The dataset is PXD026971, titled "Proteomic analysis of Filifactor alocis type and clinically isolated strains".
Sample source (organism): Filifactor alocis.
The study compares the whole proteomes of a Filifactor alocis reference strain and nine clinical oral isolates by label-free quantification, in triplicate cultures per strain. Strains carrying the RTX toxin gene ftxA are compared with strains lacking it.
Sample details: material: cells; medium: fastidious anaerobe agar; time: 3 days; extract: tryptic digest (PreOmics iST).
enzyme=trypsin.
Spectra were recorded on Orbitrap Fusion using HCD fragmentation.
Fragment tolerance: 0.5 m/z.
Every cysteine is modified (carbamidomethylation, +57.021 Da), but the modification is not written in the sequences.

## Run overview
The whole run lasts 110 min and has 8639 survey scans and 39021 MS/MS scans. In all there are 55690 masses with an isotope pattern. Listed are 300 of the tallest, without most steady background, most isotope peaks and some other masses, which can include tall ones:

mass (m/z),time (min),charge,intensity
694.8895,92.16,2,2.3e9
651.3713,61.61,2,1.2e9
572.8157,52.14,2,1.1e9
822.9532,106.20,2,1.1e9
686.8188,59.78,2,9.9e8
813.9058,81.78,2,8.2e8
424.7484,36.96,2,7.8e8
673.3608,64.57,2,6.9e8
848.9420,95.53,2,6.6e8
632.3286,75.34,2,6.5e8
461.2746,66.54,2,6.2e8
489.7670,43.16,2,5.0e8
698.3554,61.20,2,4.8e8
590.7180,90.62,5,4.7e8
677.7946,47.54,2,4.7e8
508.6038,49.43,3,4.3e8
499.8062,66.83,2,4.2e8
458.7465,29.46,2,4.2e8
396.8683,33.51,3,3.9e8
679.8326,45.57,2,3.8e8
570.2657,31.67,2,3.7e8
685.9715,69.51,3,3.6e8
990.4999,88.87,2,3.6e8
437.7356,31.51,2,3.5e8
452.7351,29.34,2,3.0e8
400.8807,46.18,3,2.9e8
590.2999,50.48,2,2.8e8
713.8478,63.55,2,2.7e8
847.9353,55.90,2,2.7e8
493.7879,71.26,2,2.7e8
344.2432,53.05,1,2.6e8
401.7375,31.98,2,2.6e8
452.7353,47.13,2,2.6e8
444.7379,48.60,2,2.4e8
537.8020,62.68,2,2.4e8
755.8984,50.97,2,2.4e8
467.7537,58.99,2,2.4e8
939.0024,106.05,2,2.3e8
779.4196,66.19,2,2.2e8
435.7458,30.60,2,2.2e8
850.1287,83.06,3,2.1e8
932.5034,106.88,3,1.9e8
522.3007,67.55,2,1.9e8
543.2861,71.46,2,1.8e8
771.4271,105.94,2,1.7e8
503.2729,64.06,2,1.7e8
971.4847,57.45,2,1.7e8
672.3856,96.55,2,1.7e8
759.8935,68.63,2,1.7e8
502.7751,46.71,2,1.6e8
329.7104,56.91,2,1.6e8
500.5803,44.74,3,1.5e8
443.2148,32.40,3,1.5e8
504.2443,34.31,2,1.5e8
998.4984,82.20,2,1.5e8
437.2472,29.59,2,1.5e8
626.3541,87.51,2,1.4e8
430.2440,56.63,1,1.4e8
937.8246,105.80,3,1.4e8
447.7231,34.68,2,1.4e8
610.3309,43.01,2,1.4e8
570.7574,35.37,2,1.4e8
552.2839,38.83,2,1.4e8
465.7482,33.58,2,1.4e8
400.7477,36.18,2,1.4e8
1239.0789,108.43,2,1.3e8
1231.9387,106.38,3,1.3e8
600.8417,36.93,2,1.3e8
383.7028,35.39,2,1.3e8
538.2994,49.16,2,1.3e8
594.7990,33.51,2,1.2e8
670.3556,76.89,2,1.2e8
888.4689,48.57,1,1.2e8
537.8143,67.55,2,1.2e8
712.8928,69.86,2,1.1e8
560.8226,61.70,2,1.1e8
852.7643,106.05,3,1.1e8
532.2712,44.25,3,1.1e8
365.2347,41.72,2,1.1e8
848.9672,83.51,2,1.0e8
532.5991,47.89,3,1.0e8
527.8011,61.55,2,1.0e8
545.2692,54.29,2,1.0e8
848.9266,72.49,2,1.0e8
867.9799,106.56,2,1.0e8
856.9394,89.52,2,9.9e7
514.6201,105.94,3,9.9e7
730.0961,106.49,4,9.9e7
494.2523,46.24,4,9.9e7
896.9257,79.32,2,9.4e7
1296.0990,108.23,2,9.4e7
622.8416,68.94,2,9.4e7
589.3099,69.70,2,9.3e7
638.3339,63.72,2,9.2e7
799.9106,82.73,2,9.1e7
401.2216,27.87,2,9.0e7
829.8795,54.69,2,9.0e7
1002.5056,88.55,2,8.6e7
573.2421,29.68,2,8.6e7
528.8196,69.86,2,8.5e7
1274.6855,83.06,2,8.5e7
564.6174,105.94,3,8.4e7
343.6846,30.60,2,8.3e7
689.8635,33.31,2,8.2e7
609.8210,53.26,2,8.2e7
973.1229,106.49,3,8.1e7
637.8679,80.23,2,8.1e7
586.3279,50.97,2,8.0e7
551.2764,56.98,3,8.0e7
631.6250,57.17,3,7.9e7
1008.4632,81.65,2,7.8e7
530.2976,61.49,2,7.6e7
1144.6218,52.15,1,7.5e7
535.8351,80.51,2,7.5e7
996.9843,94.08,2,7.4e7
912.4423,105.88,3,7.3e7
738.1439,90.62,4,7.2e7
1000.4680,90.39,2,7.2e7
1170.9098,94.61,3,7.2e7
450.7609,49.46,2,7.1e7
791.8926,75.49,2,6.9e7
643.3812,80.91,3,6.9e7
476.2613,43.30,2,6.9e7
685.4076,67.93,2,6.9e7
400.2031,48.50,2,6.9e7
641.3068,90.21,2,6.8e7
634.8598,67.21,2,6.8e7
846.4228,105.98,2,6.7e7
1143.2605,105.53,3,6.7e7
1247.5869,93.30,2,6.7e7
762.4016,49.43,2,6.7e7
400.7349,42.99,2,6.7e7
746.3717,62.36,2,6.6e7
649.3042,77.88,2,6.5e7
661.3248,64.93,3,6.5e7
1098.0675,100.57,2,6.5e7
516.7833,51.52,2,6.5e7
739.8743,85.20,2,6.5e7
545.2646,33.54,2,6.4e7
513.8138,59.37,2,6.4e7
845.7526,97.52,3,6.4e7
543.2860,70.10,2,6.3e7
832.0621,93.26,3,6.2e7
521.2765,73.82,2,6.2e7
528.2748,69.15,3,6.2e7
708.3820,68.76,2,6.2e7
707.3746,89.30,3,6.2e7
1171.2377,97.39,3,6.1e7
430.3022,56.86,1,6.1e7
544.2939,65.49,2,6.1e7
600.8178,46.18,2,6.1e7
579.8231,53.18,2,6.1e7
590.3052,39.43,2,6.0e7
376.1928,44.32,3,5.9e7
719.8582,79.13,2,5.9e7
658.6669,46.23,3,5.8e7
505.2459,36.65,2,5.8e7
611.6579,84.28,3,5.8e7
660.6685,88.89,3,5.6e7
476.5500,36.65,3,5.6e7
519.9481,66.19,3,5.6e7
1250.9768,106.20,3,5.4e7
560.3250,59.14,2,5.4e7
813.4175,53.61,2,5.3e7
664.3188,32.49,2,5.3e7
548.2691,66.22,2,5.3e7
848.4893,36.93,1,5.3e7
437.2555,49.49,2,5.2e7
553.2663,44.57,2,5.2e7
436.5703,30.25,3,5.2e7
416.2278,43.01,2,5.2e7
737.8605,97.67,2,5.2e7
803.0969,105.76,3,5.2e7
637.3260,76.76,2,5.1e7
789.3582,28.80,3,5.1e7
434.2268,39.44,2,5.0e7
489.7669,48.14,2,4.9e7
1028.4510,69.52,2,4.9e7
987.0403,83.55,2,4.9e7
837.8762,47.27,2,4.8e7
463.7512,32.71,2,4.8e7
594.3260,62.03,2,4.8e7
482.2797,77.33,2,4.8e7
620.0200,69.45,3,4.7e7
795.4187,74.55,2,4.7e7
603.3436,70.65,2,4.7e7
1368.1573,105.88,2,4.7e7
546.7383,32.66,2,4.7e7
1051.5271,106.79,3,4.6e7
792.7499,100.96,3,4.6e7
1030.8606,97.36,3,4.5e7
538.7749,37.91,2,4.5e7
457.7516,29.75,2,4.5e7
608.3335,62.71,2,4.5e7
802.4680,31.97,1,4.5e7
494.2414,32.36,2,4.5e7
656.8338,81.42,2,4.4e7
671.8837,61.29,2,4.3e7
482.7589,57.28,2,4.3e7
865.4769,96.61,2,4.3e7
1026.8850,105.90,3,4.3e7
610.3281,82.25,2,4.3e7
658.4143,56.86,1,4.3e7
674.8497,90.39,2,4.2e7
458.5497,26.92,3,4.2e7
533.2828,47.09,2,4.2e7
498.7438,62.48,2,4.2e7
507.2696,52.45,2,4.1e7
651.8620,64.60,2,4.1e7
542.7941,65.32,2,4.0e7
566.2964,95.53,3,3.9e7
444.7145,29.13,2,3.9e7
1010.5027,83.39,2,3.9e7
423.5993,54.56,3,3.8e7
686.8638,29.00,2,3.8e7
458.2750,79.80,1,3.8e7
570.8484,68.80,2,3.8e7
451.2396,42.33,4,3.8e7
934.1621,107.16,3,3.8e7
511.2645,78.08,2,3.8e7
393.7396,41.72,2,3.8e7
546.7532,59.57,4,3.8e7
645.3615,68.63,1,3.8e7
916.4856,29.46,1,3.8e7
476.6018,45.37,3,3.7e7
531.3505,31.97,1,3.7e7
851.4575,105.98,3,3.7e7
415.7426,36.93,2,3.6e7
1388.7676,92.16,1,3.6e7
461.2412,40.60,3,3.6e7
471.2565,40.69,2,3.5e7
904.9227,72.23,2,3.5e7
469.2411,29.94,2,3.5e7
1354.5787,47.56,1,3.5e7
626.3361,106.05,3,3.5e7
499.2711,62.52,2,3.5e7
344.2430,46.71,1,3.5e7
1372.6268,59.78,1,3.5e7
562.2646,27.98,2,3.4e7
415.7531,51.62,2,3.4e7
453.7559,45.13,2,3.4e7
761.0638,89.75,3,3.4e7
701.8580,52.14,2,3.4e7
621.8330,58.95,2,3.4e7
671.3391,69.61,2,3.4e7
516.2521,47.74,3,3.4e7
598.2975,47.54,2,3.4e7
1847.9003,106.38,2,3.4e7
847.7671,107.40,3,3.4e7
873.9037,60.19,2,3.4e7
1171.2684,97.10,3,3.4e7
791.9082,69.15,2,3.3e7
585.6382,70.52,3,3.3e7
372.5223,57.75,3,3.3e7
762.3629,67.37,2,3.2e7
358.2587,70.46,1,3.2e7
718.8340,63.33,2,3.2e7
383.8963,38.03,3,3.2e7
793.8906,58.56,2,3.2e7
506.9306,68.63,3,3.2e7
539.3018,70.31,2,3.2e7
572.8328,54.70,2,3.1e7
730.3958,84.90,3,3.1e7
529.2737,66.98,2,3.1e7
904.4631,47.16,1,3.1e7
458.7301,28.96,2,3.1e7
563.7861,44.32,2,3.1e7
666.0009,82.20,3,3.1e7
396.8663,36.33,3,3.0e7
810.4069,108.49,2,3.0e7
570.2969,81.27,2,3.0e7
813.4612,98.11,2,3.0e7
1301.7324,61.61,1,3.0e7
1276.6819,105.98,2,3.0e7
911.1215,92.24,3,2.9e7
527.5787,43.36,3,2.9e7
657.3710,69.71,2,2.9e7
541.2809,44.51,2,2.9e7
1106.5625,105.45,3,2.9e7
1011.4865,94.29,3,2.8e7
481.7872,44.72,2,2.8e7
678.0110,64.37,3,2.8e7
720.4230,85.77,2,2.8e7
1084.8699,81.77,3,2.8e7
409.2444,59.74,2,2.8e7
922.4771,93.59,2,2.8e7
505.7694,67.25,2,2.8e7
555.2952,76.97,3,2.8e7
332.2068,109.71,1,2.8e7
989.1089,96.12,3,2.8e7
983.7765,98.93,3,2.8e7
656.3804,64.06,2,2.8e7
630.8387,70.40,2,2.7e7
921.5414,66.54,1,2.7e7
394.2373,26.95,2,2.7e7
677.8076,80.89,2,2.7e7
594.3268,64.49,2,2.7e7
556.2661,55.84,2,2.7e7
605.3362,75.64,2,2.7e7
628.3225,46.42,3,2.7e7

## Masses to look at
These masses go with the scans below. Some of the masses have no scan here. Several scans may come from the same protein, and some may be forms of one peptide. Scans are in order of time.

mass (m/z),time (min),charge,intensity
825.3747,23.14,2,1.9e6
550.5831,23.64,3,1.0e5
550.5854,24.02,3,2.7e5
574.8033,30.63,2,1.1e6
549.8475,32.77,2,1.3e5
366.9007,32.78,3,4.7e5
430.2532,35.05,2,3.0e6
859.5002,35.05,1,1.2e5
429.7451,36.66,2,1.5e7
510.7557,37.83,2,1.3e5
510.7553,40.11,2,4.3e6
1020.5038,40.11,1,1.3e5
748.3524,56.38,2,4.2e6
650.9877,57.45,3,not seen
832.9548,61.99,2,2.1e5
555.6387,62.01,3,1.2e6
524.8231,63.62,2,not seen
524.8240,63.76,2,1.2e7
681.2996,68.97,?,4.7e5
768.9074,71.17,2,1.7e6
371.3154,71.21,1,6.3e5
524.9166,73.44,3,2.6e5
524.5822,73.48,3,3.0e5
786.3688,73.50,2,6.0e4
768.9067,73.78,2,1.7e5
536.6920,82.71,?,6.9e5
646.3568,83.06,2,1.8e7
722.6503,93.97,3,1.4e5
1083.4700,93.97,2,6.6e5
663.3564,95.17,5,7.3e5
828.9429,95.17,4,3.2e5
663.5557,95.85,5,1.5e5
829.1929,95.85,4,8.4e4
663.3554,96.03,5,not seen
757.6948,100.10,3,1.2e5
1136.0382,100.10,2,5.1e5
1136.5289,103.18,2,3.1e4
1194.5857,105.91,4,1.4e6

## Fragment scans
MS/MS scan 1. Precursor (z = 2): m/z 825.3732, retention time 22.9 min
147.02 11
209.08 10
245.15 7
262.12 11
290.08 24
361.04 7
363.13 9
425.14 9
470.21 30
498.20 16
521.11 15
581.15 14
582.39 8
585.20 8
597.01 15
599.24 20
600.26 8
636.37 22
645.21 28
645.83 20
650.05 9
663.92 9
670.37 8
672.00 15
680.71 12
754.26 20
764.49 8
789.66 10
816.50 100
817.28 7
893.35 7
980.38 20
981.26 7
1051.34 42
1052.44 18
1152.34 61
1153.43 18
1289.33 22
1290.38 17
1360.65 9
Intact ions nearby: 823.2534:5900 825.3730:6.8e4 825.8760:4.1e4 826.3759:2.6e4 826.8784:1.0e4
Assigned peaks:
147.02 → y1
245.15 → y2-17
262.12 → y2 or a3
290.08 → b3
361.04 → b4
363.13 → y3
470.21 → a5
498.20 → b5
521.11 → y5
581.15 → b6-18
599.24 → b6
600.26 → b6 isotope
636.37 → y12-18^2+
645.21 → y12^2+
670.37 → b7
680.71 → y13^2+
754.26 → y14^2+
789.66 → y15^2+
816.50 → precursor-18^2+
893.35 → y8
980.38 → y9
981.26 → y9 isotope
1051.34 → y10
1052.44 → y10 isotope
1152.34 → y11
1153.43 → y11 isotope
1360.65 → y13
Matches:
#1 AAFAHTASENEGTTDK, probability 99%

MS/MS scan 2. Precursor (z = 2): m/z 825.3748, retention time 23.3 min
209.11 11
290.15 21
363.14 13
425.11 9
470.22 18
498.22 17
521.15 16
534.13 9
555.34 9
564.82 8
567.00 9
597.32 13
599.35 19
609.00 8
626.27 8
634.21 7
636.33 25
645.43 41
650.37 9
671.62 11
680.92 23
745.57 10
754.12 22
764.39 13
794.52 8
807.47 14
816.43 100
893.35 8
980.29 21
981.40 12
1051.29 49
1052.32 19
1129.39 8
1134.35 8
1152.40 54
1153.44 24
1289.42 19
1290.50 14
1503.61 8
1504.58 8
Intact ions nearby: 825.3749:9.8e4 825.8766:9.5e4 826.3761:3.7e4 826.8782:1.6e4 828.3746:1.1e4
The same precursor as scan 1 and at about the same time. Shared peaks include scan 1's y5, y8, y9, y10, y11, y12^2+, y13^2+ and y14^2+.
Assigned peaks:
290.15 → b3
363.14 → y3
470.22 → a5
498.22 → b5
521.15 → y5
599.35 → b6
636.33 → y12-18^2+
645.43 → y12^2+
650.37 → y6
680.92 → y13^2+
754.12 → y14^2+
764.39 → y7
816.43 → precursor-18^2+
893.35 → y8
980.29 → y9
981.40 → y9 isotope
1051.29 → y10
1052.32 → y10 isotope
1129.39 → b11
1134.35 → y11-18
1152.40 → y11
1153.44 → y11 isotope
1289.42 → y12
1290.50 → y12 isotope
1503.61 → b15
1504.58 → b15 isotope
Matches:
#1 AAFAHTASENEGTTDK, probability 99%

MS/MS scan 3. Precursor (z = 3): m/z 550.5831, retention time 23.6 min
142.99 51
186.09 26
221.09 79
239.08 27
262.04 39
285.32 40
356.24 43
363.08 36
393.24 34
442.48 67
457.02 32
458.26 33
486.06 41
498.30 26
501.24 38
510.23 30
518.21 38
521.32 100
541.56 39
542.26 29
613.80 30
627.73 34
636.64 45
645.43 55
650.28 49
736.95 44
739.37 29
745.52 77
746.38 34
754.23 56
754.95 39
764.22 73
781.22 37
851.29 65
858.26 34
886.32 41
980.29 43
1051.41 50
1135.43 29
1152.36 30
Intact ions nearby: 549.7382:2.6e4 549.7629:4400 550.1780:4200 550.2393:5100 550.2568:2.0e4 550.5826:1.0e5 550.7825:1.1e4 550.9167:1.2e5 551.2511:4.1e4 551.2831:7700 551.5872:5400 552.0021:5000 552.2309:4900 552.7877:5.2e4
The same neutral mass as scan 1, at another charge. The peaks in common include scan 1's b5, y3, y5, y9, y10, y11, y12^2+ and y14^2+.
Assigned peaks:
142.99 → b2
262.04 → y2
363.08 → y3
498.30 → b5
521.32 → y5
645.43 → y12^2+
650.28 → y6
739.37 → b8-18
754.23 → y14^2+
764.22 → y7
886.32 → b9
980.29 → y9
1051.41 → y10
1135.43 → y11-17
1152.36 → y11
Matches:
#1 AAFAHTASENEGTTDK, probability 99%

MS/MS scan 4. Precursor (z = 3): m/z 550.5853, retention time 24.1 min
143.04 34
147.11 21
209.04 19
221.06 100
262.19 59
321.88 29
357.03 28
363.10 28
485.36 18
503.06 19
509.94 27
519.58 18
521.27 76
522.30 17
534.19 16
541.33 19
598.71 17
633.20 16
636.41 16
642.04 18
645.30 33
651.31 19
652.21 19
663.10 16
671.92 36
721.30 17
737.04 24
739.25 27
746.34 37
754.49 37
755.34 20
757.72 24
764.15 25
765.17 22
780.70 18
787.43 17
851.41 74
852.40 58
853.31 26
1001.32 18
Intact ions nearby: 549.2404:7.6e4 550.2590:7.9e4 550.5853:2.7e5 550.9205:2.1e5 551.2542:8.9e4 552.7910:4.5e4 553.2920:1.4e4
The same neutral mass as scan 2, in a different charge state. Recurring here: that scan's y3, y5, y7, y12^2+ and y14^2+.
Assigned peaks:
143.04 → b2
147.11 → y1
262.19 → y2 or a3
363.10 → y3
521.27 → y5
522.30 → y5 isotope
633.20 → y6-17
645.30 → y12^2+
671.92 → y13-18^2+
754.49 → y14^2+
764.15 → y7
Matches:
#1 AAFAHTASENEGTTDK, probability 99%

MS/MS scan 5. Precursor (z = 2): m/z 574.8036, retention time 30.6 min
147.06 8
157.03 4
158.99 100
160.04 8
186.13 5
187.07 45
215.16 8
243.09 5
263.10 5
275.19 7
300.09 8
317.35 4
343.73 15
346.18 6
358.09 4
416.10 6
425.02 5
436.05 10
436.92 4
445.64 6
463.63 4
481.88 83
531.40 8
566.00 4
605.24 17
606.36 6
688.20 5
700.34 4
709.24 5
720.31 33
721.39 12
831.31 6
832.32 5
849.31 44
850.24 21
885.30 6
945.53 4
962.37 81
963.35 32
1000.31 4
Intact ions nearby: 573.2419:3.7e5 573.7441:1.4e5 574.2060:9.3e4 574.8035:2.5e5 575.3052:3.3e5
Assigned peaks:
147.06 → y1
158.99 → a2
187.07 → b2
275.19 → y2
300.09 → b3
346.18 → y3
481.88 → y8^2+
531.40 → y9^2+
605.24 → y5
606.36 → y5 isotope
720.31 → y6
721.39 → y6 isotope
831.31 → y7-18
849.31 → y7
850.24 → y7 isotope
962.37 → y8
963.35 → y8 isotope
Matches:
#1 SVLEDCVAKK, probability 99%

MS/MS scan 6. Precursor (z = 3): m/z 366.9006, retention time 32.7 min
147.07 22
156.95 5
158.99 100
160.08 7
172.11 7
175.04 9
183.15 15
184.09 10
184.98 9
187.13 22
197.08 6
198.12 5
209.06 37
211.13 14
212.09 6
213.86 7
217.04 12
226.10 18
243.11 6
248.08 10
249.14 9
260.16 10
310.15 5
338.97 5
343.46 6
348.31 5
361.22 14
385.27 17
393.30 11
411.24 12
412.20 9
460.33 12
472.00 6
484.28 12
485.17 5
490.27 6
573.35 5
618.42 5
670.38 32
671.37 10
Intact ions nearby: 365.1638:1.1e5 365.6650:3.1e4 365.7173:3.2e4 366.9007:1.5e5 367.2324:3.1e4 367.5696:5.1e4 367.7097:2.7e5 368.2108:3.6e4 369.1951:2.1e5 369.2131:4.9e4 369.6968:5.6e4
Assigned peaks:
147.07 → y1
158.99 → a2
187.13 → b2
243.11 → y2-17
260.16 → y2
361.22 → y3
411.24 → b4-18 or b8-18^2+
460.33 → y4
573.35 → y5
670.38 → y6
671.37 → y6 isotope
Matches:
#1 SVNKPIVTIK, probability 99%

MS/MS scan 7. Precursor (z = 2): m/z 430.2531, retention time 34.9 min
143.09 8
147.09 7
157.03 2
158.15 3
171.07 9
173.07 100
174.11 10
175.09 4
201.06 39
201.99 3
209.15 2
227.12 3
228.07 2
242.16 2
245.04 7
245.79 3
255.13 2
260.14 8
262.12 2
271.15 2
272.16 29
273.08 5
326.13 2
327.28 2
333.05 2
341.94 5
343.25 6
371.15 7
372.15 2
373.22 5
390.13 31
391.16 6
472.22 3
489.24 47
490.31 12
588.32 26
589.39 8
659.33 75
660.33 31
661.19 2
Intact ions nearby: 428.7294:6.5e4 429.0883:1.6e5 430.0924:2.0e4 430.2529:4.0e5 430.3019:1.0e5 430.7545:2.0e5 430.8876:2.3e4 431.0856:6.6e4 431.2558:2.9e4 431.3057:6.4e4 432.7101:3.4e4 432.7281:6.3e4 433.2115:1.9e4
Assigned peaks:
157.03 → y1-18
158.15 → y1-17
173.07 → a2
175.09 → y1
201.06 → b2
262.12 → y2
272.16 → b3
333.05 → y3
371.15 → b4
373.22 → y4-17
390.13 → y4
391.16 → y4 isotope
472.22 → y5-17
489.24 → y5
490.31 → y5 isotope
588.32 → y6
589.39 → y6 isotope
659.33 → y7
660.33 → y7 isotope
Matches:
#1 SIAVVGASR, probability 99%

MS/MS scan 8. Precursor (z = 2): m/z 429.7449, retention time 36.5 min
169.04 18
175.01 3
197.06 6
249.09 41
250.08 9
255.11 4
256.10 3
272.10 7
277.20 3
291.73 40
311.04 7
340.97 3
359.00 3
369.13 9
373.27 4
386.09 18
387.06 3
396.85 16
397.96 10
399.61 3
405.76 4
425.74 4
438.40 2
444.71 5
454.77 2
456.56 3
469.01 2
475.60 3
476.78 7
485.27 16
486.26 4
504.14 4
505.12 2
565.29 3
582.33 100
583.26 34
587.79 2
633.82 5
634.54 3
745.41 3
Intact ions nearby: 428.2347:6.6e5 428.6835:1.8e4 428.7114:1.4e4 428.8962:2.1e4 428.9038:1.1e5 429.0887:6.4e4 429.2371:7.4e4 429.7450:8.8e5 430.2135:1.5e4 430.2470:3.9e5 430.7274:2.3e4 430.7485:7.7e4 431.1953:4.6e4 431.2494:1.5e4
Assigned peaks:
175.01 → y1
249.09 → a2
255.11 → y2-17
272.10 → y2
277.20 → b2
291.73 → y5^2+
369.13 → y3-17
386.09 → y3
387.06 → y3 isotope
485.27 → y4
486.26 → y4 isotope
565.29 → y5-17
582.33 → y5
583.26 → y5 isotope
745.41 → y6
Matches:
#1 IYPVNPR, probability 99%

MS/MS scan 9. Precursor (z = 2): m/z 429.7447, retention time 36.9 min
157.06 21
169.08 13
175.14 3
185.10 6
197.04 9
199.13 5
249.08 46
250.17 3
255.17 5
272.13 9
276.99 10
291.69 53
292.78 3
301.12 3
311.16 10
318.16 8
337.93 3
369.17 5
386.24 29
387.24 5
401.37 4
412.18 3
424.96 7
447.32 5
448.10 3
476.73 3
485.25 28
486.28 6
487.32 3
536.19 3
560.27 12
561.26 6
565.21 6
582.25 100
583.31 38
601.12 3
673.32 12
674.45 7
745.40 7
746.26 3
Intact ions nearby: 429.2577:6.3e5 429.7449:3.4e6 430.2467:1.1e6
The same precursor as scan 8 and at about the same time. The peaks in common include scan 8's b2, y1, y2, y3, y4, y5, y5^2+ and y6.
Assigned peaks:
157.06 → y1-18
175.14 → y1
249.08 → a2
255.17 → y2-17
272.13 → y2
276.99 → b2
291.69 → y5^2+
369.17 → y3-17
386.24 → y3
387.24 → y3 isotope
485.25 → y4
486.28 → y4 isotope
565.21 → y5-17
582.25 → y5
583.31 → y5 isotope
745.40 → y6
746.26 → y6 isotope
Matches:
#1 IYPVNPR, probability 99%

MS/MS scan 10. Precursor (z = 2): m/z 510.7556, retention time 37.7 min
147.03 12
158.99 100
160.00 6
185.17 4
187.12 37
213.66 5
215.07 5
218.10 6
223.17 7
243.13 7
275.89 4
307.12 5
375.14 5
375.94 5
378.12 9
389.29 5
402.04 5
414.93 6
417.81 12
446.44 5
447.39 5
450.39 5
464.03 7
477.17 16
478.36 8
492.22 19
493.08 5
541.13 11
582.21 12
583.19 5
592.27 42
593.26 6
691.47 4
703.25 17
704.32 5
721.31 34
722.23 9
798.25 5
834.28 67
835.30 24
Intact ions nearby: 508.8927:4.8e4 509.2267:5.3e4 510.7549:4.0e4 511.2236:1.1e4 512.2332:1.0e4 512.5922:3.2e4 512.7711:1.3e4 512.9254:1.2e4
Compared with scan 5, this peptide measures about 128.10 Da lighter. Shared peaks include that scan's b2 and y1. Moved by the same mass: that scan's y3 to 218.10 (y2 here), y5 to 477.17 (y4 here), y6 to 592.27 (y5 here), y7 to 721.31 (y6 here), y8 to 834.28 (y7 here).
Assigned peaks:
147.03 → y1
158.99 → a2
187.12 → b2
218.10 → y2
417.81 → y7^2+
477.17 → y4
592.27 → y5
593.26 → y5 isotope
703.25 → y6-18
721.31 → y6
722.23 → y6 isotope
834.28 → y7
835.30 → y7 isotope
Matches:
#1 SVLEDCVAK, probability 99%

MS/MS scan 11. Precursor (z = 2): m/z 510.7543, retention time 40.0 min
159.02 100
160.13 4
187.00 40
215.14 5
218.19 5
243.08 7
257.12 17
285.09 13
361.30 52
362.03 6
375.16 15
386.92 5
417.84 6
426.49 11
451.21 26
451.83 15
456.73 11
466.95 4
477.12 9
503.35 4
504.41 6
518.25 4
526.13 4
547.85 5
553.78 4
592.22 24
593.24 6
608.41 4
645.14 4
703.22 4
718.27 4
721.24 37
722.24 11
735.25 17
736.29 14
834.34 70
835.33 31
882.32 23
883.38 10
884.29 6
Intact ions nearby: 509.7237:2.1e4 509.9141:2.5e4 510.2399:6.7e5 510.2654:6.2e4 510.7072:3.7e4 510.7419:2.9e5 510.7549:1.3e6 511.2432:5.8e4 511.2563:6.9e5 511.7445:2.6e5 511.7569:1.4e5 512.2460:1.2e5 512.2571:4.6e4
Same precursor as scan 10, but 2 min later. Recurring here: scan 10's b2, y2, y4, y5, y6, y7 and y7^2+.
Assigned peaks:
159.02 → a2
187.00 → b2
218.19 → y2
361.30 → y6^2+
417.84 → y7^2+
477.12 → y4
526.13 → b5-18
592.22 → y5
593.24 → y5 isotope
703.22 → y6-18
721.24 → y6
722.24 → y6 isotope
834.34 → y7
835.33 → y7 isotope
Matches:
#1 SVLEDCVAK, probability 99%

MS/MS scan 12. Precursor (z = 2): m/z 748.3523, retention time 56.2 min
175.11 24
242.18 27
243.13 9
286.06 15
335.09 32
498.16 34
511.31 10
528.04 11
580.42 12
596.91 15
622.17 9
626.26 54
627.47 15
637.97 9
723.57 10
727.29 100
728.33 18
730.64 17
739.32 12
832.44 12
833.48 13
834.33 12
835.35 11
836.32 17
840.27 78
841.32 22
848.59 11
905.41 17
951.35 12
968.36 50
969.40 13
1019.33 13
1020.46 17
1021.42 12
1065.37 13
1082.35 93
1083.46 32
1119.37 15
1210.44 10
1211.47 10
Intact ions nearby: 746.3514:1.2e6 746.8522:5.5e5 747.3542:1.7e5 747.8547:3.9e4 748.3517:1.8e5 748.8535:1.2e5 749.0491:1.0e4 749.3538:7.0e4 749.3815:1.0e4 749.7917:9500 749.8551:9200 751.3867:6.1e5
Assigned peaks:
175.11 → y1
286.06 → b3
335.09 → y2
498.16 → y3
528.04 → b5
596.91 → y9-18^2+
626.26 → y4
727.29 → y5
728.33 → y5 isotope
739.32 → precursor-18^2+
840.27 → y6
841.32 → y6 isotope
951.35 → y7-17
968.36 → y7
969.40 → y7 isotope
1065.37 → y8-17
1082.35 → y8
1083.46 → y8 isotope
1210.44 → y9
Matches:
#1 GDLQNQLTQYCR, probability 99%

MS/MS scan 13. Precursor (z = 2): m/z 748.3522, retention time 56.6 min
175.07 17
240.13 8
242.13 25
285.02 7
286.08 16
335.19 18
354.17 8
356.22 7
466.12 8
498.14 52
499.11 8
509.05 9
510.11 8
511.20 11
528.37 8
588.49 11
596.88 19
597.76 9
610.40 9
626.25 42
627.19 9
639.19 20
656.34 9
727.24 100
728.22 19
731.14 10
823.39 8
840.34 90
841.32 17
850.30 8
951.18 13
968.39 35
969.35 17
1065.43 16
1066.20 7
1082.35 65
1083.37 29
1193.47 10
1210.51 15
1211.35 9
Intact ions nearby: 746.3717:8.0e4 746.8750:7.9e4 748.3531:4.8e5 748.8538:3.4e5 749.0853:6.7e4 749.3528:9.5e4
The same precursor as scan 12 and at about the same time. Shared peaks include scan 12's y2, y3, y4, y5, y6, y7, y8 and y9.
Assigned peaks:
175.07 → y1
286.08 → b3
335.19 → y2
498.14 → y3
499.11 → y3 isotope
511.20 → b5-17
528.37 → b5
596.88 → y9-18^2+
626.25 → y4
627.19 → y4 isotope
639.19 → b6-17
656.34 → b6
727.24 → y5
728.22 → y5 isotope
823.39 → y6-17
840.34 → y6
841.32 → y6 isotope
968.39 → y7
969.35 → y7 isotope
1065.43 → y8-17
1082.35 → y8
1083.37 → y8 isotope
1193.47 → y9-17
1210.51 → y9
1211.35 → y9 isotope
Matches:
#1 GDLQNQLTQYCR, probability 99%

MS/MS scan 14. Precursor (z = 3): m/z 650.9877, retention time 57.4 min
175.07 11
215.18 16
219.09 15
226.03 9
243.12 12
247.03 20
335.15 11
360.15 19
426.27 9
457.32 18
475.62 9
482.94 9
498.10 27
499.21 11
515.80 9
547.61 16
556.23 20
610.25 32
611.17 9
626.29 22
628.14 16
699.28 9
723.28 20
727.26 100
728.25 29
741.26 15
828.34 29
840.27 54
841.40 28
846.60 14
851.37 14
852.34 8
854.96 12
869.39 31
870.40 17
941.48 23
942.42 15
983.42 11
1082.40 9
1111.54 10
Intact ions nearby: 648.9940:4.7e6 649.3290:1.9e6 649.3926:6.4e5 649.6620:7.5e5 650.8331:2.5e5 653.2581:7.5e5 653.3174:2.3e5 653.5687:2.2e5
Against scan 12, this peptide measures about 455.25 Da heavier. Recurring here: scan 12's y1, y2, y3, y4, y5, y6 and y8. Shifted by that mass: scan 12's b3 to 741.26 (b7 here), b5 to 983.42 (b9 here).
Assigned peaks:
175.07 → y1
243.12 → b2
335.15 → y2
426.27 → b8-18^2+
498.10 → y3
499.21 → y3 isotope
556.23 → b10^2+
610.25 → b6-18
626.29 → y4
628.14 → b6
723.28 → b7-18
727.26 → y5
728.25 → y5 isotope
741.26 → b7
840.27 → y6
841.40 → y6 isotope
851.37 → b8-18
852.34 → b8-18 isotope
854.96 → y14^2+
869.39 → b8
870.40 → b8 isotope
983.42 → b9
1082.40 → y8
1111.54 → b10
Matches:
#1 EIGRGDLQNQLTQYCR, probability 99%

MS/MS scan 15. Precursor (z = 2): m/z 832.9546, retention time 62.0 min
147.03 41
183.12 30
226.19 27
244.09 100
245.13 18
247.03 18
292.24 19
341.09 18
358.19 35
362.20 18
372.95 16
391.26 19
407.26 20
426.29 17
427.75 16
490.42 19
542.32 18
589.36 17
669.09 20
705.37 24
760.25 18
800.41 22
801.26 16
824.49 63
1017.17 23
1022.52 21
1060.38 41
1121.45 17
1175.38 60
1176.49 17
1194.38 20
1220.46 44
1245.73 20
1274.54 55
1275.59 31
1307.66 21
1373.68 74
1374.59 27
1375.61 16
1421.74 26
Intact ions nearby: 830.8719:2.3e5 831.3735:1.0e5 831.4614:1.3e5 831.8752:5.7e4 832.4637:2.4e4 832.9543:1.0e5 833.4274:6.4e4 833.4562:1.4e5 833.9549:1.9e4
Assigned peaks:
147.03 → y1
226.19 → y2-18
244.09 → y2
292.24 → b2
341.09 → y3-17
358.19 → y3
391.26 → b3
490.42 → b4
542.32 → y5
705.37 → y6
1060.38 → y9
1175.38 → y10
1176.49 → y10 isotope
1274.54 → y11
1275.59 → y11 isotope
1307.66 → b11
1373.68 → y12
1374.59 → y12 isotope
1421.74 → b12
Matches:
#1 KYVVDNLQYALNPK, probability 99%

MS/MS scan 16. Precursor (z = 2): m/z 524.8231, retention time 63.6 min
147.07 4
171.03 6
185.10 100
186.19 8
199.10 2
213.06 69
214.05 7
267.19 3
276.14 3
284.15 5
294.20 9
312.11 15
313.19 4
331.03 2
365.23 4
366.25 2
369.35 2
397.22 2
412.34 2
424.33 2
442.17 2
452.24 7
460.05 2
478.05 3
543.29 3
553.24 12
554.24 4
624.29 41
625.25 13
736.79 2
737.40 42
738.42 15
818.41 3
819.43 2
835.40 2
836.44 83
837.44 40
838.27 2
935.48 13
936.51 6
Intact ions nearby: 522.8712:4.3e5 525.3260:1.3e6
Assigned peaks:
147.07 → y1
185.10 → a2
213.06 → b2
276.14 → y2-18
284.15 → a3
294.20 → b3-18 or y2
312.11 → b3
365.23 → y3
369.35 → y7^2+
397.22 → a4
452.24 → y4
553.24 → y5
554.24 → y5 isotope
624.29 → y6
625.25 → y6 isotope
737.40 → y7
738.42 → y7 isotope
818.41 → y8-18
836.44 → y8
837.44 → y8 isotope
935.48 → y9
936.51 → y9 isotope
Matches:
#1 IVVIATSAFK, probability 99%

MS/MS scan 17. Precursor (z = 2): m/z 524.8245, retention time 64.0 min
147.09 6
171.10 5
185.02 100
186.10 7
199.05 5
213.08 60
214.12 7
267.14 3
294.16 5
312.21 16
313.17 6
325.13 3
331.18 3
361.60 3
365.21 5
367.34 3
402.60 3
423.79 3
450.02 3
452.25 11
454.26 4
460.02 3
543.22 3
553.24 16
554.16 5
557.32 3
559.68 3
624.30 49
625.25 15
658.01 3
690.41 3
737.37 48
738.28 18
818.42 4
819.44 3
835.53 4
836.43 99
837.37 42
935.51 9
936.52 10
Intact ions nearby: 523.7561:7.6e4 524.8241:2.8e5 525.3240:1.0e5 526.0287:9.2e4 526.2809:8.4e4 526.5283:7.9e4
Same precursor as scan 16 and at about the same time. The peaks in common include scan 16's y1, y3, y4, y5, y6, y7, y8 and y9.
Assigned peaks:
147.09 → y1
185.02 → a2
213.08 → b2
312.21 → b3
365.21 → y3
452.25 → y4
553.24 → y5
554.16 → y5 isotope
624.30 → y6
625.25 → y6 isotope
737.37 → y7
738.28 → y7 isotope
818.42 → y8-18
836.43 → y8
837.37 → y8 isotope
935.51 → y9
Matches:
#1 IVVIATSAFK, probability 99%

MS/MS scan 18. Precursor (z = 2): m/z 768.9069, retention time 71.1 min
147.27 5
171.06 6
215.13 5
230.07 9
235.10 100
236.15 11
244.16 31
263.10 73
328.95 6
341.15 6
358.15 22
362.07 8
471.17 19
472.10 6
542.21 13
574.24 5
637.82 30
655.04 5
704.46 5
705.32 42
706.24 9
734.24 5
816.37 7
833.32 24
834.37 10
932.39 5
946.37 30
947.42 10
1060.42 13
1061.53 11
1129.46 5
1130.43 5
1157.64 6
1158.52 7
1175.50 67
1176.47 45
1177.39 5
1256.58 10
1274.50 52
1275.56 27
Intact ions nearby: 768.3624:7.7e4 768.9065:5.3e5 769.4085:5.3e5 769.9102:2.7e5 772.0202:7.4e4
Against scan 15, this peptide measures about 128.10 Da lighter. The peaks in common include that scan's y2, y3, y5, y6, y9, y10 and y11. Moved by the same mass: that scan's b3 to 263.10 (b2 here), b4 to 362.07 (b3 here).
Assigned peaks:
235.10 → a2
244.16 → y2
263.10 → b2
341.15 → y3-17
358.15 → y3
362.07 → b3
471.17 → y4
472.10 → y4 isotope
542.21 → y5
574.24 → b5-17
637.82 → y11^2+
705.32 → y6
706.24 → y6 isotope
816.37 → y7-17
833.32 → y7
834.37 → y7 isotope
946.37 → y8
947.42 → y8 isotope
1060.42 → y9
1061.53 → y9 isotope
1158.52 → y10-17
1175.50 → y10
1176.47 → y10 isotope
1256.58 → y11-18
1274.50 → y11
Matches:
#1 YVVDNLQYALNPK, probability 99%

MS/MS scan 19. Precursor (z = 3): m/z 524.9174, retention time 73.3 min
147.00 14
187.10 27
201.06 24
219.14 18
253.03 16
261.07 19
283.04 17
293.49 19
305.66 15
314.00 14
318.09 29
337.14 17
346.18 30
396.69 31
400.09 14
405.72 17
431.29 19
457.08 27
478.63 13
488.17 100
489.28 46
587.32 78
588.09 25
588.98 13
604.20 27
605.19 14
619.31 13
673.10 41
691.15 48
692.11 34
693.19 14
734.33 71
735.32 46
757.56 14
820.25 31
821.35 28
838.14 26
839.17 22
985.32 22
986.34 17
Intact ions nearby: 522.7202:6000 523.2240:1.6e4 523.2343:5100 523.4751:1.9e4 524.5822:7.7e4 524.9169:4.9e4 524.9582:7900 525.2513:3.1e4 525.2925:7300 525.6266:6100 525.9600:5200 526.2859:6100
Assigned peaks:
147.00 → y1
253.03 → b2
261.07 → y2
318.09 → y3
346.18 → b6^2+
400.09 → b3
431.29 → y4
457.08 → b4
488.17 → y5
587.32 → y6
604.20 → b5
605.19 → b5 isotope
673.10 → b6-18
691.15 → b6
734.33 → y7
820.25 → b7-18
838.14 → b7
985.32 → b8
986.34 → b8 isotope
Matches:
#1 DHFGM[Oxidation]SFFVGLGNK via the M+1 peak, probability 99%

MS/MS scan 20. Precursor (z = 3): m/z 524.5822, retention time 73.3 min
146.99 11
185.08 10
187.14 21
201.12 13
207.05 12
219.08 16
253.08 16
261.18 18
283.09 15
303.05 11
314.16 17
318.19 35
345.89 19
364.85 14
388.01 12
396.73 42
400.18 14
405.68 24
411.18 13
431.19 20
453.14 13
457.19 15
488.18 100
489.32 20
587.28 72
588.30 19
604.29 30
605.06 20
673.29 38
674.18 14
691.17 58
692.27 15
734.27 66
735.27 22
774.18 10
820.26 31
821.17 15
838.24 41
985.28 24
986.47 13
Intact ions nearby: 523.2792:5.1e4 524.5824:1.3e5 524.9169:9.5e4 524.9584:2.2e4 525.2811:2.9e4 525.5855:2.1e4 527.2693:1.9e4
Assigned peaks:
146.99 → y1
253.08 → b2
261.18 → y2
303.05 → b5^2+
318.19 → y3
400.18 → b3
431.19 → y4
457.19 → b4
488.18 → y5
489.32 → y5 isotope
587.28 → y6
588.30 → y6 isotope
604.29 → b5
691.17 → b6
692.27 → b6 isotope
734.27 → y7
735.27 → y7 isotope
820.26 → b7-18
821.17 → b7-18 isotope
838.24 → b7
985.28 → b8
986.47 → b8 isotope
Matches:
#1 DHFGM[Oxidation]SFFVGLGNK, probability 99%

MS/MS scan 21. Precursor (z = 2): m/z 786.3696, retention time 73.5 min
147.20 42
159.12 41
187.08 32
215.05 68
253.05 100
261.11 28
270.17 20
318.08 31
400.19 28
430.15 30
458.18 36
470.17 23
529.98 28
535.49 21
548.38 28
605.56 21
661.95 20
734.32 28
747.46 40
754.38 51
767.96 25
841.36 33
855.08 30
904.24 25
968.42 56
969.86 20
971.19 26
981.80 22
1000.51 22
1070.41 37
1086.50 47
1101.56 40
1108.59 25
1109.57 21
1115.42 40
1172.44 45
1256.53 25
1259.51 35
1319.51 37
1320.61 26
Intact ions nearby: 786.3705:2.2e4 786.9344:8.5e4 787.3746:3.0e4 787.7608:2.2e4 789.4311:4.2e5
Same neutral mass as scan 20, in a different charge state and at about the same time. The peaks in common include that scan's b2, b3, y1, y2, y3 and y7.
Assigned peaks:
147.20 → y1
253.05 → b2
261.11 → y2
318.08 → y3
400.19 → b3
470.17 → y5-18
734.32 → y7
968.42 → y9
1115.42 → y10
1172.44 → y11
1319.51 → y12
1320.61 → y12 isotope
Matches:
#1 DHFGM[Oxidation]SFFVGLGNK, probability 99%

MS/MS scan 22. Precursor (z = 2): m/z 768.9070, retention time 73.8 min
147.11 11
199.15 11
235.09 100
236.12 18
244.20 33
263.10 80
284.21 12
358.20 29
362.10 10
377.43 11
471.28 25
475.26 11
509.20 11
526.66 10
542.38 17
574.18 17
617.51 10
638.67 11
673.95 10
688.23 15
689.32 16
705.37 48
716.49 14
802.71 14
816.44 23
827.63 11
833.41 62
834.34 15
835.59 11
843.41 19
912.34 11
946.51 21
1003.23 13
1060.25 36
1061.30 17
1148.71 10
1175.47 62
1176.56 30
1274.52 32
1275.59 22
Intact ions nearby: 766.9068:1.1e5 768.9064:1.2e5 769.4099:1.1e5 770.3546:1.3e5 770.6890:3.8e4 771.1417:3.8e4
Same precursor as scan 18, but 3 min later. Recurring here: that scan's y3, y4, y5, y6, y7, y8, y10 and y11.
Assigned peaks:
147.11 → y1
235.09 → a2
244.20 → y2
263.10 → b2
358.20 → y3
362.10 → b3
471.28 → y4
542.38 → y5
574.18 → b5-17
705.37 → y6
816.44 → y7-17
833.41 → y7
834.34 → y7 isotope
946.51 → y8
1175.47 → y10
1176.56 → y10 isotope
1274.52 → y11
Matches:
#1 YVVDNLQYALNPK, probability 99%

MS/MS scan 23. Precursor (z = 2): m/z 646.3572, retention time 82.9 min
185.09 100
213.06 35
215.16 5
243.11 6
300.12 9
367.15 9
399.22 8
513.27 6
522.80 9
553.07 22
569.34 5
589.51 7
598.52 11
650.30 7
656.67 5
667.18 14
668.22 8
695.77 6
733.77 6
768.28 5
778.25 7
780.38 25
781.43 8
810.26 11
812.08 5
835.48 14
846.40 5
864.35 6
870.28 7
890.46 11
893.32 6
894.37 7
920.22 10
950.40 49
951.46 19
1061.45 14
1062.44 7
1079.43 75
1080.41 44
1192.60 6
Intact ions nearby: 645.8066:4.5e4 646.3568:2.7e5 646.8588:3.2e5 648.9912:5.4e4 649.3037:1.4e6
Assigned peaks:
185.09 → a2
213.06 → b2
367.15 → y3
399.22 → b4
553.07 → y4
650.30 → y5-17
667.18 → y5
668.22 → y5 isotope
780.38 → y6
781.43 → y6 isotope
893.32 → y7
950.40 → y8
951.46 → y8 isotope
1061.45 → y9-18
1079.43 → y9
1080.41 → y9 isotope
1192.60 → y10
Matches:
#1 VIEGLLNWGYK, probability 99%

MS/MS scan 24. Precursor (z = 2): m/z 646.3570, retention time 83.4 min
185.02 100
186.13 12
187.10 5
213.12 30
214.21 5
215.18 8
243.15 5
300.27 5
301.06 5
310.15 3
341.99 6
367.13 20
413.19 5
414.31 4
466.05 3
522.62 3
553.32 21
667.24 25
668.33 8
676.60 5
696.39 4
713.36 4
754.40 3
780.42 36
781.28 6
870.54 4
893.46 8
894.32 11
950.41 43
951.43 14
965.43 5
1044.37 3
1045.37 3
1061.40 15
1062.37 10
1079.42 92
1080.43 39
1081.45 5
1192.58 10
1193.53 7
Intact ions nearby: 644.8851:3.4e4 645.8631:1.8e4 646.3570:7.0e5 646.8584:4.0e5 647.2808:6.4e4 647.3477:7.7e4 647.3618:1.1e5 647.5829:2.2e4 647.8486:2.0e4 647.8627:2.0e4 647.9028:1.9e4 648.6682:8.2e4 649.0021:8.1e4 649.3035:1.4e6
Same precursor as scan 23 and at about the same time. The peaks in common include that scan's y3, y4, y5, y6, y7, y8, y9 and y10.
Assigned peaks:
185.02 → a2
213.12 → b2
310.15 → y2
367.13 → y3
553.32 → y4
667.24 → y5
668.33 → y5 isotope
780.42 → y6
781.28 → y6 isotope
893.46 → y7
950.41 → y8
951.43 → y8 isotope
965.43 → b9-17
1061.40 → y9-18
1062.37 → y9-18 isotope
1079.42 → y9
1080.43 → y9 isotope
1192.58 → y10
1193.53 → y10 isotope
Matches:
#1 VIEGLLNWGYK, probability 99%

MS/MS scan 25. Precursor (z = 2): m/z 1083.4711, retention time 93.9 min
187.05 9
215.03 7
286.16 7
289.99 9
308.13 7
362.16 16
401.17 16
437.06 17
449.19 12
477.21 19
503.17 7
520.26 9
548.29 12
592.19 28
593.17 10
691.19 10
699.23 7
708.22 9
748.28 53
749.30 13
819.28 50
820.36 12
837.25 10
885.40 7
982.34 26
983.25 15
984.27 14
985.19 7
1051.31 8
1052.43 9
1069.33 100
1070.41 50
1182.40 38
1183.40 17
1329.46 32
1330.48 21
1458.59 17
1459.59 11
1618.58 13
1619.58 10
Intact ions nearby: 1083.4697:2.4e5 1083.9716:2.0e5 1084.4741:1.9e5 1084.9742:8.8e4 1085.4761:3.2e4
Assigned peaks:
187.05 → b2
286.16 → b3
362.16 → y3
401.17 → b4
477.21 → y4
520.26 → a5
548.29 → b5
592.19 → y5
593.17 → y5 isotope
691.19 → y6
708.22 → b6
748.28 → y7
749.30 → y7 isotope
819.28 → y8
820.36 → y8 isotope
837.25 → b7
982.34 → y9
983.25 → y9 isotope
984.27 → b8
985.19 → b8 isotope
1051.31 → y10-18
1052.43 → y10-17
1069.33 → y10
1070.41 → y10 isotope
1182.40 → y11
1183.40 → y11 isotope
1329.46 → y12
1330.48 → y12 isotope
1458.59 → y13
1459.59 → y13 isotope
1618.58 → y14
1619.58 → y14 isotope
Matches:
#1 ADVDFCEFISYAGVDDNTK, probability 99%

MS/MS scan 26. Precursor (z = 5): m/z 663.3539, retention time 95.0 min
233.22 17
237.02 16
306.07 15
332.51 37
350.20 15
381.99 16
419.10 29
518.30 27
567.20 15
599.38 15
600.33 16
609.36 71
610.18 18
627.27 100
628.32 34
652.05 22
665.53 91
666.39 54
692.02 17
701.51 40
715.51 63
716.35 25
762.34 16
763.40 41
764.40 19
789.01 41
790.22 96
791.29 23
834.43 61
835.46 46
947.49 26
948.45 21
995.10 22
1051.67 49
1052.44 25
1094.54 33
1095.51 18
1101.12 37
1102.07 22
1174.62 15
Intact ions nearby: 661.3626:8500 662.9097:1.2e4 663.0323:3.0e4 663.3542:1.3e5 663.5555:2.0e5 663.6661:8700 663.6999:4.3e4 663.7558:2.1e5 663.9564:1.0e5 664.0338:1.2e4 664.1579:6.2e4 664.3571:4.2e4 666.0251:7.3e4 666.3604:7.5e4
Assigned peaks:
237.02 → b2
567.20 → y5
627.27 → b6
628.32 → b6 isotope
763.40 → y7
764.40 → y7 isotope
790.22 → b7
791.29 → b7 isotope
834.43 → y8
947.49 → y9
995.10 → b18-18^2+
1094.54 → y10
1095.51 → y10 isotope
1101.12 → b20-18^2+
1174.62 → b21-18^2+
Matches:
#1 VHGFDAYPTVQDIPHDVDLVFIAVPAHIVK, probability 90%

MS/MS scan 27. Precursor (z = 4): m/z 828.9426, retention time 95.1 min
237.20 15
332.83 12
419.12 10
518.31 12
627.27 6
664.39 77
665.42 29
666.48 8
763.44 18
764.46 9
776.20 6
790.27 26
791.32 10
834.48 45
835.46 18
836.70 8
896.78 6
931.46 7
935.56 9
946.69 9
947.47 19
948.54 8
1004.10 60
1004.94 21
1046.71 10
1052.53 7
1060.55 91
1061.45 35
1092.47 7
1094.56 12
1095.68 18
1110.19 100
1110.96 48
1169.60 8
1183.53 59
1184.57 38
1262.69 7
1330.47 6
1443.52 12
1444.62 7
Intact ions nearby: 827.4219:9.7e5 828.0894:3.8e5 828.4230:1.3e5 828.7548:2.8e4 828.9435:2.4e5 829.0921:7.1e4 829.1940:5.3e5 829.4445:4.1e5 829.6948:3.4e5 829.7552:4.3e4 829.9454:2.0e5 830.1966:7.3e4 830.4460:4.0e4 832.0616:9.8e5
Same neutral mass as scan 26, in a different charge state and at about the same time. The peaks in common include scan 26's b2, b6, b7, y7, y8, y9 and y10.
Assigned peaks:
237.20 → b2
332.83 → y6^2+
627.27 → b6
664.39 → y6
665.42 → y6 isotope
763.44 → y7
764.46 → y7 isotope
790.27 → b7
791.32 → b7 isotope
834.48 → y8
835.46 → y8 isotope
896.78 → b16^2+
935.56 → y17^2+
946.69 → b17^2+
947.47 → y9
948.54 → y9 isotope
1004.10 → b18^2+
1060.55 → b19^2+
1094.56 → y10
1110.19 → b20^2+
1183.53 → b21^2+
1262.69 → y23^2+
1330.47 → b12
1443.52 → b13
1444.62 → b13 isotope
Matches:
#1 VHGFDAYPTVQDIPHDVDLVFIAVPAHIVK, probability 99%

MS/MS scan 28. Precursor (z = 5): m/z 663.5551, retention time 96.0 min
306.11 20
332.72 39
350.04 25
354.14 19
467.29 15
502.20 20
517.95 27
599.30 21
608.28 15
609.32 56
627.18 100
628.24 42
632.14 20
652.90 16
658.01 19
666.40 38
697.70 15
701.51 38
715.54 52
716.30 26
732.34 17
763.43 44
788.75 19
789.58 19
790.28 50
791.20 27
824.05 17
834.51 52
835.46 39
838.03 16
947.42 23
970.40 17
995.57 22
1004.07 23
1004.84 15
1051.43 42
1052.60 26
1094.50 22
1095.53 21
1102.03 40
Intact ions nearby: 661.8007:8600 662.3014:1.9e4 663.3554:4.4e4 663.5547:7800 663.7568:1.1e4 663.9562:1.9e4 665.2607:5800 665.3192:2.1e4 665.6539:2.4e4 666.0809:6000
Assigned peaks:
332.72 → y6^2+
599.30 → a6 or b11-18^2+
608.28 → b11^2+
627.18 → b6
628.24 → b6 isotope
763.43 → y7
790.28 → b7
791.20 → b7 isotope
834.51 → y8
947.42 → y9
970.40 → b9-18
1004.07 → b18^2+
1051.43 → b19-18^2+
1094.50 → y10
Matches:
#1 VHGFDAYPTVQDIPHDVDLVFIAVPAHIVK via the M+1 peak, probability 90%

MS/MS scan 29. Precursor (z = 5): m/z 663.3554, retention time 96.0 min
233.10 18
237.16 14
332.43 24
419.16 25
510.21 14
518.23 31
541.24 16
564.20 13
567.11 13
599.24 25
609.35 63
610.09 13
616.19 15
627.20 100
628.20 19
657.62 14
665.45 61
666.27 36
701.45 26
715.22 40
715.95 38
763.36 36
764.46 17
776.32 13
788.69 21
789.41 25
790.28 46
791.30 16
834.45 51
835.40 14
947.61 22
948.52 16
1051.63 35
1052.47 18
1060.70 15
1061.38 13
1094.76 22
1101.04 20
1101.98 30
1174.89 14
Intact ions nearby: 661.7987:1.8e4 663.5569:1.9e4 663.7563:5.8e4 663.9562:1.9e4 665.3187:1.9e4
Same neutral mass as scan 27, at another charge. The peaks in common include scan 27's b2, b6, b7, b19^2+, y7, y8 and y9.
Assigned peaks:
237.16 → b2
599.24 → a6 or b11-18^2+
627.20 → b6
628.20 → b6 isotope
763.36 → y7
764.46 → y7 isotope
789.41 → b21^3+
790.28 → b7
791.30 → b7 isotope
834.45 → y8
835.40 → y8 isotope
947.61 → y9
948.52 → y9 isotope
1051.63 → b19-18^2+
1060.70 → b19^2+
1101.04 → b20-18^2+
Matches:
#1 VHGFDAYPTVQDIPHDVDLVFIAVPAHIVK, probability 90%

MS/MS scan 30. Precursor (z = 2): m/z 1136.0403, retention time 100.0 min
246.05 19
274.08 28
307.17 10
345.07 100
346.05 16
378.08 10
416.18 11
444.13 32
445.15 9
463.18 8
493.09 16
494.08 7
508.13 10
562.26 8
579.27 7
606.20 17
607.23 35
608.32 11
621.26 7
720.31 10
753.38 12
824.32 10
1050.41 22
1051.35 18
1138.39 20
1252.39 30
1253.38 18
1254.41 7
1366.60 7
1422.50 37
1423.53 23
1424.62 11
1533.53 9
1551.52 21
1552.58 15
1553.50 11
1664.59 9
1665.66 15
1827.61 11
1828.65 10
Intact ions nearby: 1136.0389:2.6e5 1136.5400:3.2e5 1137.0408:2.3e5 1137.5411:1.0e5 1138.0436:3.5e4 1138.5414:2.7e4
Assigned peaks:
246.05 → a2
274.08 → b2
307.17 → y2
345.07 → b3
378.08 → y3
416.18 → a4
444.13 → b4
445.15 → b4 isotope
493.09 → y4
494.08 → y4 isotope
579.27 → a5
606.20 → y5
607.23 → b5
608.32 → b5 isotope
720.31 → b6
753.38 → y6
824.32 → y7
1050.41 → y9
1051.35 → y9 isotope
1252.39 → y11
1253.38 → y11 isotope
1422.50 → y13
1423.53 → y13 isotope
1533.53 → y14-18
1551.52 → y14
1552.58 → y14 isotope
1664.59 → y15
1665.66 → b15
1827.61 → y16
1828.65 → y16 isotope
Matches:
#1 CLAVYIEGLDSPEAFIDACK, probability 99%

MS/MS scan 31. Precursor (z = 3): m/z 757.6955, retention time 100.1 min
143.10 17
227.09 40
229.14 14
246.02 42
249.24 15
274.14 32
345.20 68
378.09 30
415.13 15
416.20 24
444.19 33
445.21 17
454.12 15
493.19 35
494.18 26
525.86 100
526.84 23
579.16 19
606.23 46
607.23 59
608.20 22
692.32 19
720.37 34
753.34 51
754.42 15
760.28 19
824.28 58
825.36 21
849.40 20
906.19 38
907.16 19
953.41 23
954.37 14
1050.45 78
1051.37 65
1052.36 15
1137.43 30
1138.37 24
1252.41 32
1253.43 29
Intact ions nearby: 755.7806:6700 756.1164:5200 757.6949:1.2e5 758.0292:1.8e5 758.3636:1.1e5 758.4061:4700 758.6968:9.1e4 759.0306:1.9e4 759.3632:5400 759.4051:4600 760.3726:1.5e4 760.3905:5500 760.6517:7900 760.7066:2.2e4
The same neutral mass as scan 30, in a different charge state and at about the same time. Recurring here: that scan's b6, y3, y4, y5, y6, y7, y9 and y11.
Assigned peaks:
246.02 → a2
274.14 → b2
345.20 → b3
378.09 → y3
416.20 → a4
444.19 → b4
493.19 → y4
525.86 → y9^2+
579.16 → a5
606.23 → y5
607.23 → b5
608.20 → b5 isotope
692.32 → a6
720.37 → b6
753.34 → y6
754.42 → y6 isotope
760.28 → b14^2+
824.28 → y7
825.36 → y7 isotope
849.40 → b7
953.41 → y8
954.37 → y8 isotope
1050.45 → y9
1051.37 → y9 isotope
1137.43 → y10
1138.37 → y10 isotope
1252.41 → y11
1253.43 → y11 isotope
Matches:
#1 CLAVYIEGLDSPEAFIDACK, probability 99%

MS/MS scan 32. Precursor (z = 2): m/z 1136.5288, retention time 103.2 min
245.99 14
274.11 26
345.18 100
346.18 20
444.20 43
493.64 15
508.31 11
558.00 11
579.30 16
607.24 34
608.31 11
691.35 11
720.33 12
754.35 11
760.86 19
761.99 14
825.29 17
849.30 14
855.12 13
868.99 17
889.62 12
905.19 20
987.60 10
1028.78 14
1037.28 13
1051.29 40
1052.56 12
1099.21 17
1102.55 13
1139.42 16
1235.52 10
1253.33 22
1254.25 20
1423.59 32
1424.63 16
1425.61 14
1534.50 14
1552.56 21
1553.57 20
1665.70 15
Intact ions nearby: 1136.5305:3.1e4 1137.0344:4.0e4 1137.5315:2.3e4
Assigned peaks:
245.99 → a2
274.11 → b2
345.18 → b3
444.20 → b4
579.30 → a5
607.24 → b5
608.31 → b5 isotope
720.33 → b6
849.30 → b7
1235.52 → y11-17
1665.70 → b15
Matches:
#1 CLAVYIEGLDSPEAFIDACK via the M+1 peak, probability 80%

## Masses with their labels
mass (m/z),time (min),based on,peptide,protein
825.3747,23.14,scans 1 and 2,AAFAHTASENEGTTDK,CoA binding domain protein (D6GRM0)
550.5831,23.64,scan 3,AAFAHTASENEGTTDK,CoA binding domain protein (D6GRM0)
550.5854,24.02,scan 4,AAFAHTASENEGTTDK,CoA binding domain protein (D6GRM0)
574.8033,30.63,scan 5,SVLEDCVAKK,CoA binding domain protein (D6GRM0)
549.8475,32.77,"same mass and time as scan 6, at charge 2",SVNKPIVTIK,CoA binding domain protein (D6GRM0)
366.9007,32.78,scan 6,SVNKPIVTIK,CoA binding domain protein (D6GRM0)
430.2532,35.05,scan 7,SIAVVGASR,CoA binding domain protein (D6GRM0)
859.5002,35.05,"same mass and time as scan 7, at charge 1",SIAVVGASR,CoA binding domain protein (D6GRM0)
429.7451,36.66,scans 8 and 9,IYPVNPR,CoA binding domain protein (D6GRM0)
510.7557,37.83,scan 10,SVLEDCVAK,CoA binding domain protein (D6GRM0)
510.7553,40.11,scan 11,SVLEDCVAK,CoA binding domain protein (D6GRM0)
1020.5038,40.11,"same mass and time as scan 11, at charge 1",SVLEDCVAK,CoA binding domain protein (D6GRM0)
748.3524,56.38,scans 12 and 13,GDLQNQLTQYCR,CoA binding domain protein (D6GRM0)
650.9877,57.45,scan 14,EIGRGDLQNQLTQYCR,CoA binding domain protein (D6GRM0)
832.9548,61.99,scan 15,KYVVDNLQYALNPK,CoA binding domain protein (D6GRM0)
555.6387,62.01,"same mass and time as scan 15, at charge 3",KYVVDNLQYALNPK,CoA binding domain protein (D6GRM0)
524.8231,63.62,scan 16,IVVIATSAFK,CoA binding domain protein (D6GRM0)
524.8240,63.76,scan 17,IVVIATSAFK,CoA binding domain protein (D6GRM0)
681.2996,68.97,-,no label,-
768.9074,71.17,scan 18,YVVDNLQYALNPK,CoA binding domain protein (D6GRM0)
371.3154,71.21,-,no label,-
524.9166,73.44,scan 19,DHFGM[Oxidation]SFFVGLGNK via the M+1 peak,CoA binding domain protein (D6GRM0)
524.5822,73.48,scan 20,DHFGM[Oxidation]SFFVGLGNK,CoA binding domain protein (D6GRM0)
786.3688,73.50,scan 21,DHFGM[Oxidation]SFFVGLGNK,CoA binding domain protein (D6GRM0)
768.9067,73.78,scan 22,YVVDNLQYALNPK,CoA binding domain protein (D6GRM0)
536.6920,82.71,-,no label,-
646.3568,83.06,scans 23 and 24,VIEGLLNWGYK,CoA binding domain protein (D6GRM0)
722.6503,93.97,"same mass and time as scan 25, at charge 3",ADVDFCEFISYAGVDDNTK,CoA binding domain protein (D6GRM0)
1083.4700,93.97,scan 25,ADVDFCEFISYAGVDDNTK,CoA binding domain protein (D6GRM0)
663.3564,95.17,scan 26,VHGFDAYPTVQDIPHDVDLVFIAVPAHIVK,CoA binding domain protein (D6GRM0)
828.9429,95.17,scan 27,VHGFDAYPTVQDIPHDVDLVFIAVPAHIVK,CoA binding domain protein (D6GRM0)
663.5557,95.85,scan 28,VHGFDAYPTVQDIPHDVDLVFIAVPAHIVK via the M+1 peak,CoA binding domain protein (D6GRM0)
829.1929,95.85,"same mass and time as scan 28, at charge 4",VHGFDAYPTVQDIPHDVDLVFIAVPAHIVK via the M+1 peak,CoA binding domain protein (D6GRM0)
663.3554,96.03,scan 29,VHGFDAYPTVQDIPHDVDLVFIAVPAHIVK,CoA binding domain protein (D6GRM0)
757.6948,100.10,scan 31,CLAVYIEGLDSPEAFIDACK,CoA binding domain protein (D6GRM0)
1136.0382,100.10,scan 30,CLAVYIEGLDSPEAFIDACK,CoA binding domain protein (D6GRM0)
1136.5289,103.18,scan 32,CLAVYIEGLDSPEAFIDACK via the M+1 peak (uncertain),"CoA binding domain protein (D6GRM0), if the peptide is right"
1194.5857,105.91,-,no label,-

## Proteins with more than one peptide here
- Scans 1, 2, 3, 4, 5, 6, 7, 8, 9, 10, 11, 12, 13, 14, 15, 16, 17, 18, 19, 20, 21, 22, 23, 24, 25, 26, 27, 28, 29, 30 and 31: 16 peptides of CoA binding domain protein (HMPREF0389_00226, D6GRM0). These scans cover residues 8-30, 39-49, 52-58, 62-101, 104-129, 184-246 and 256-271 of its 469 residues. Scan 32 may belong here too.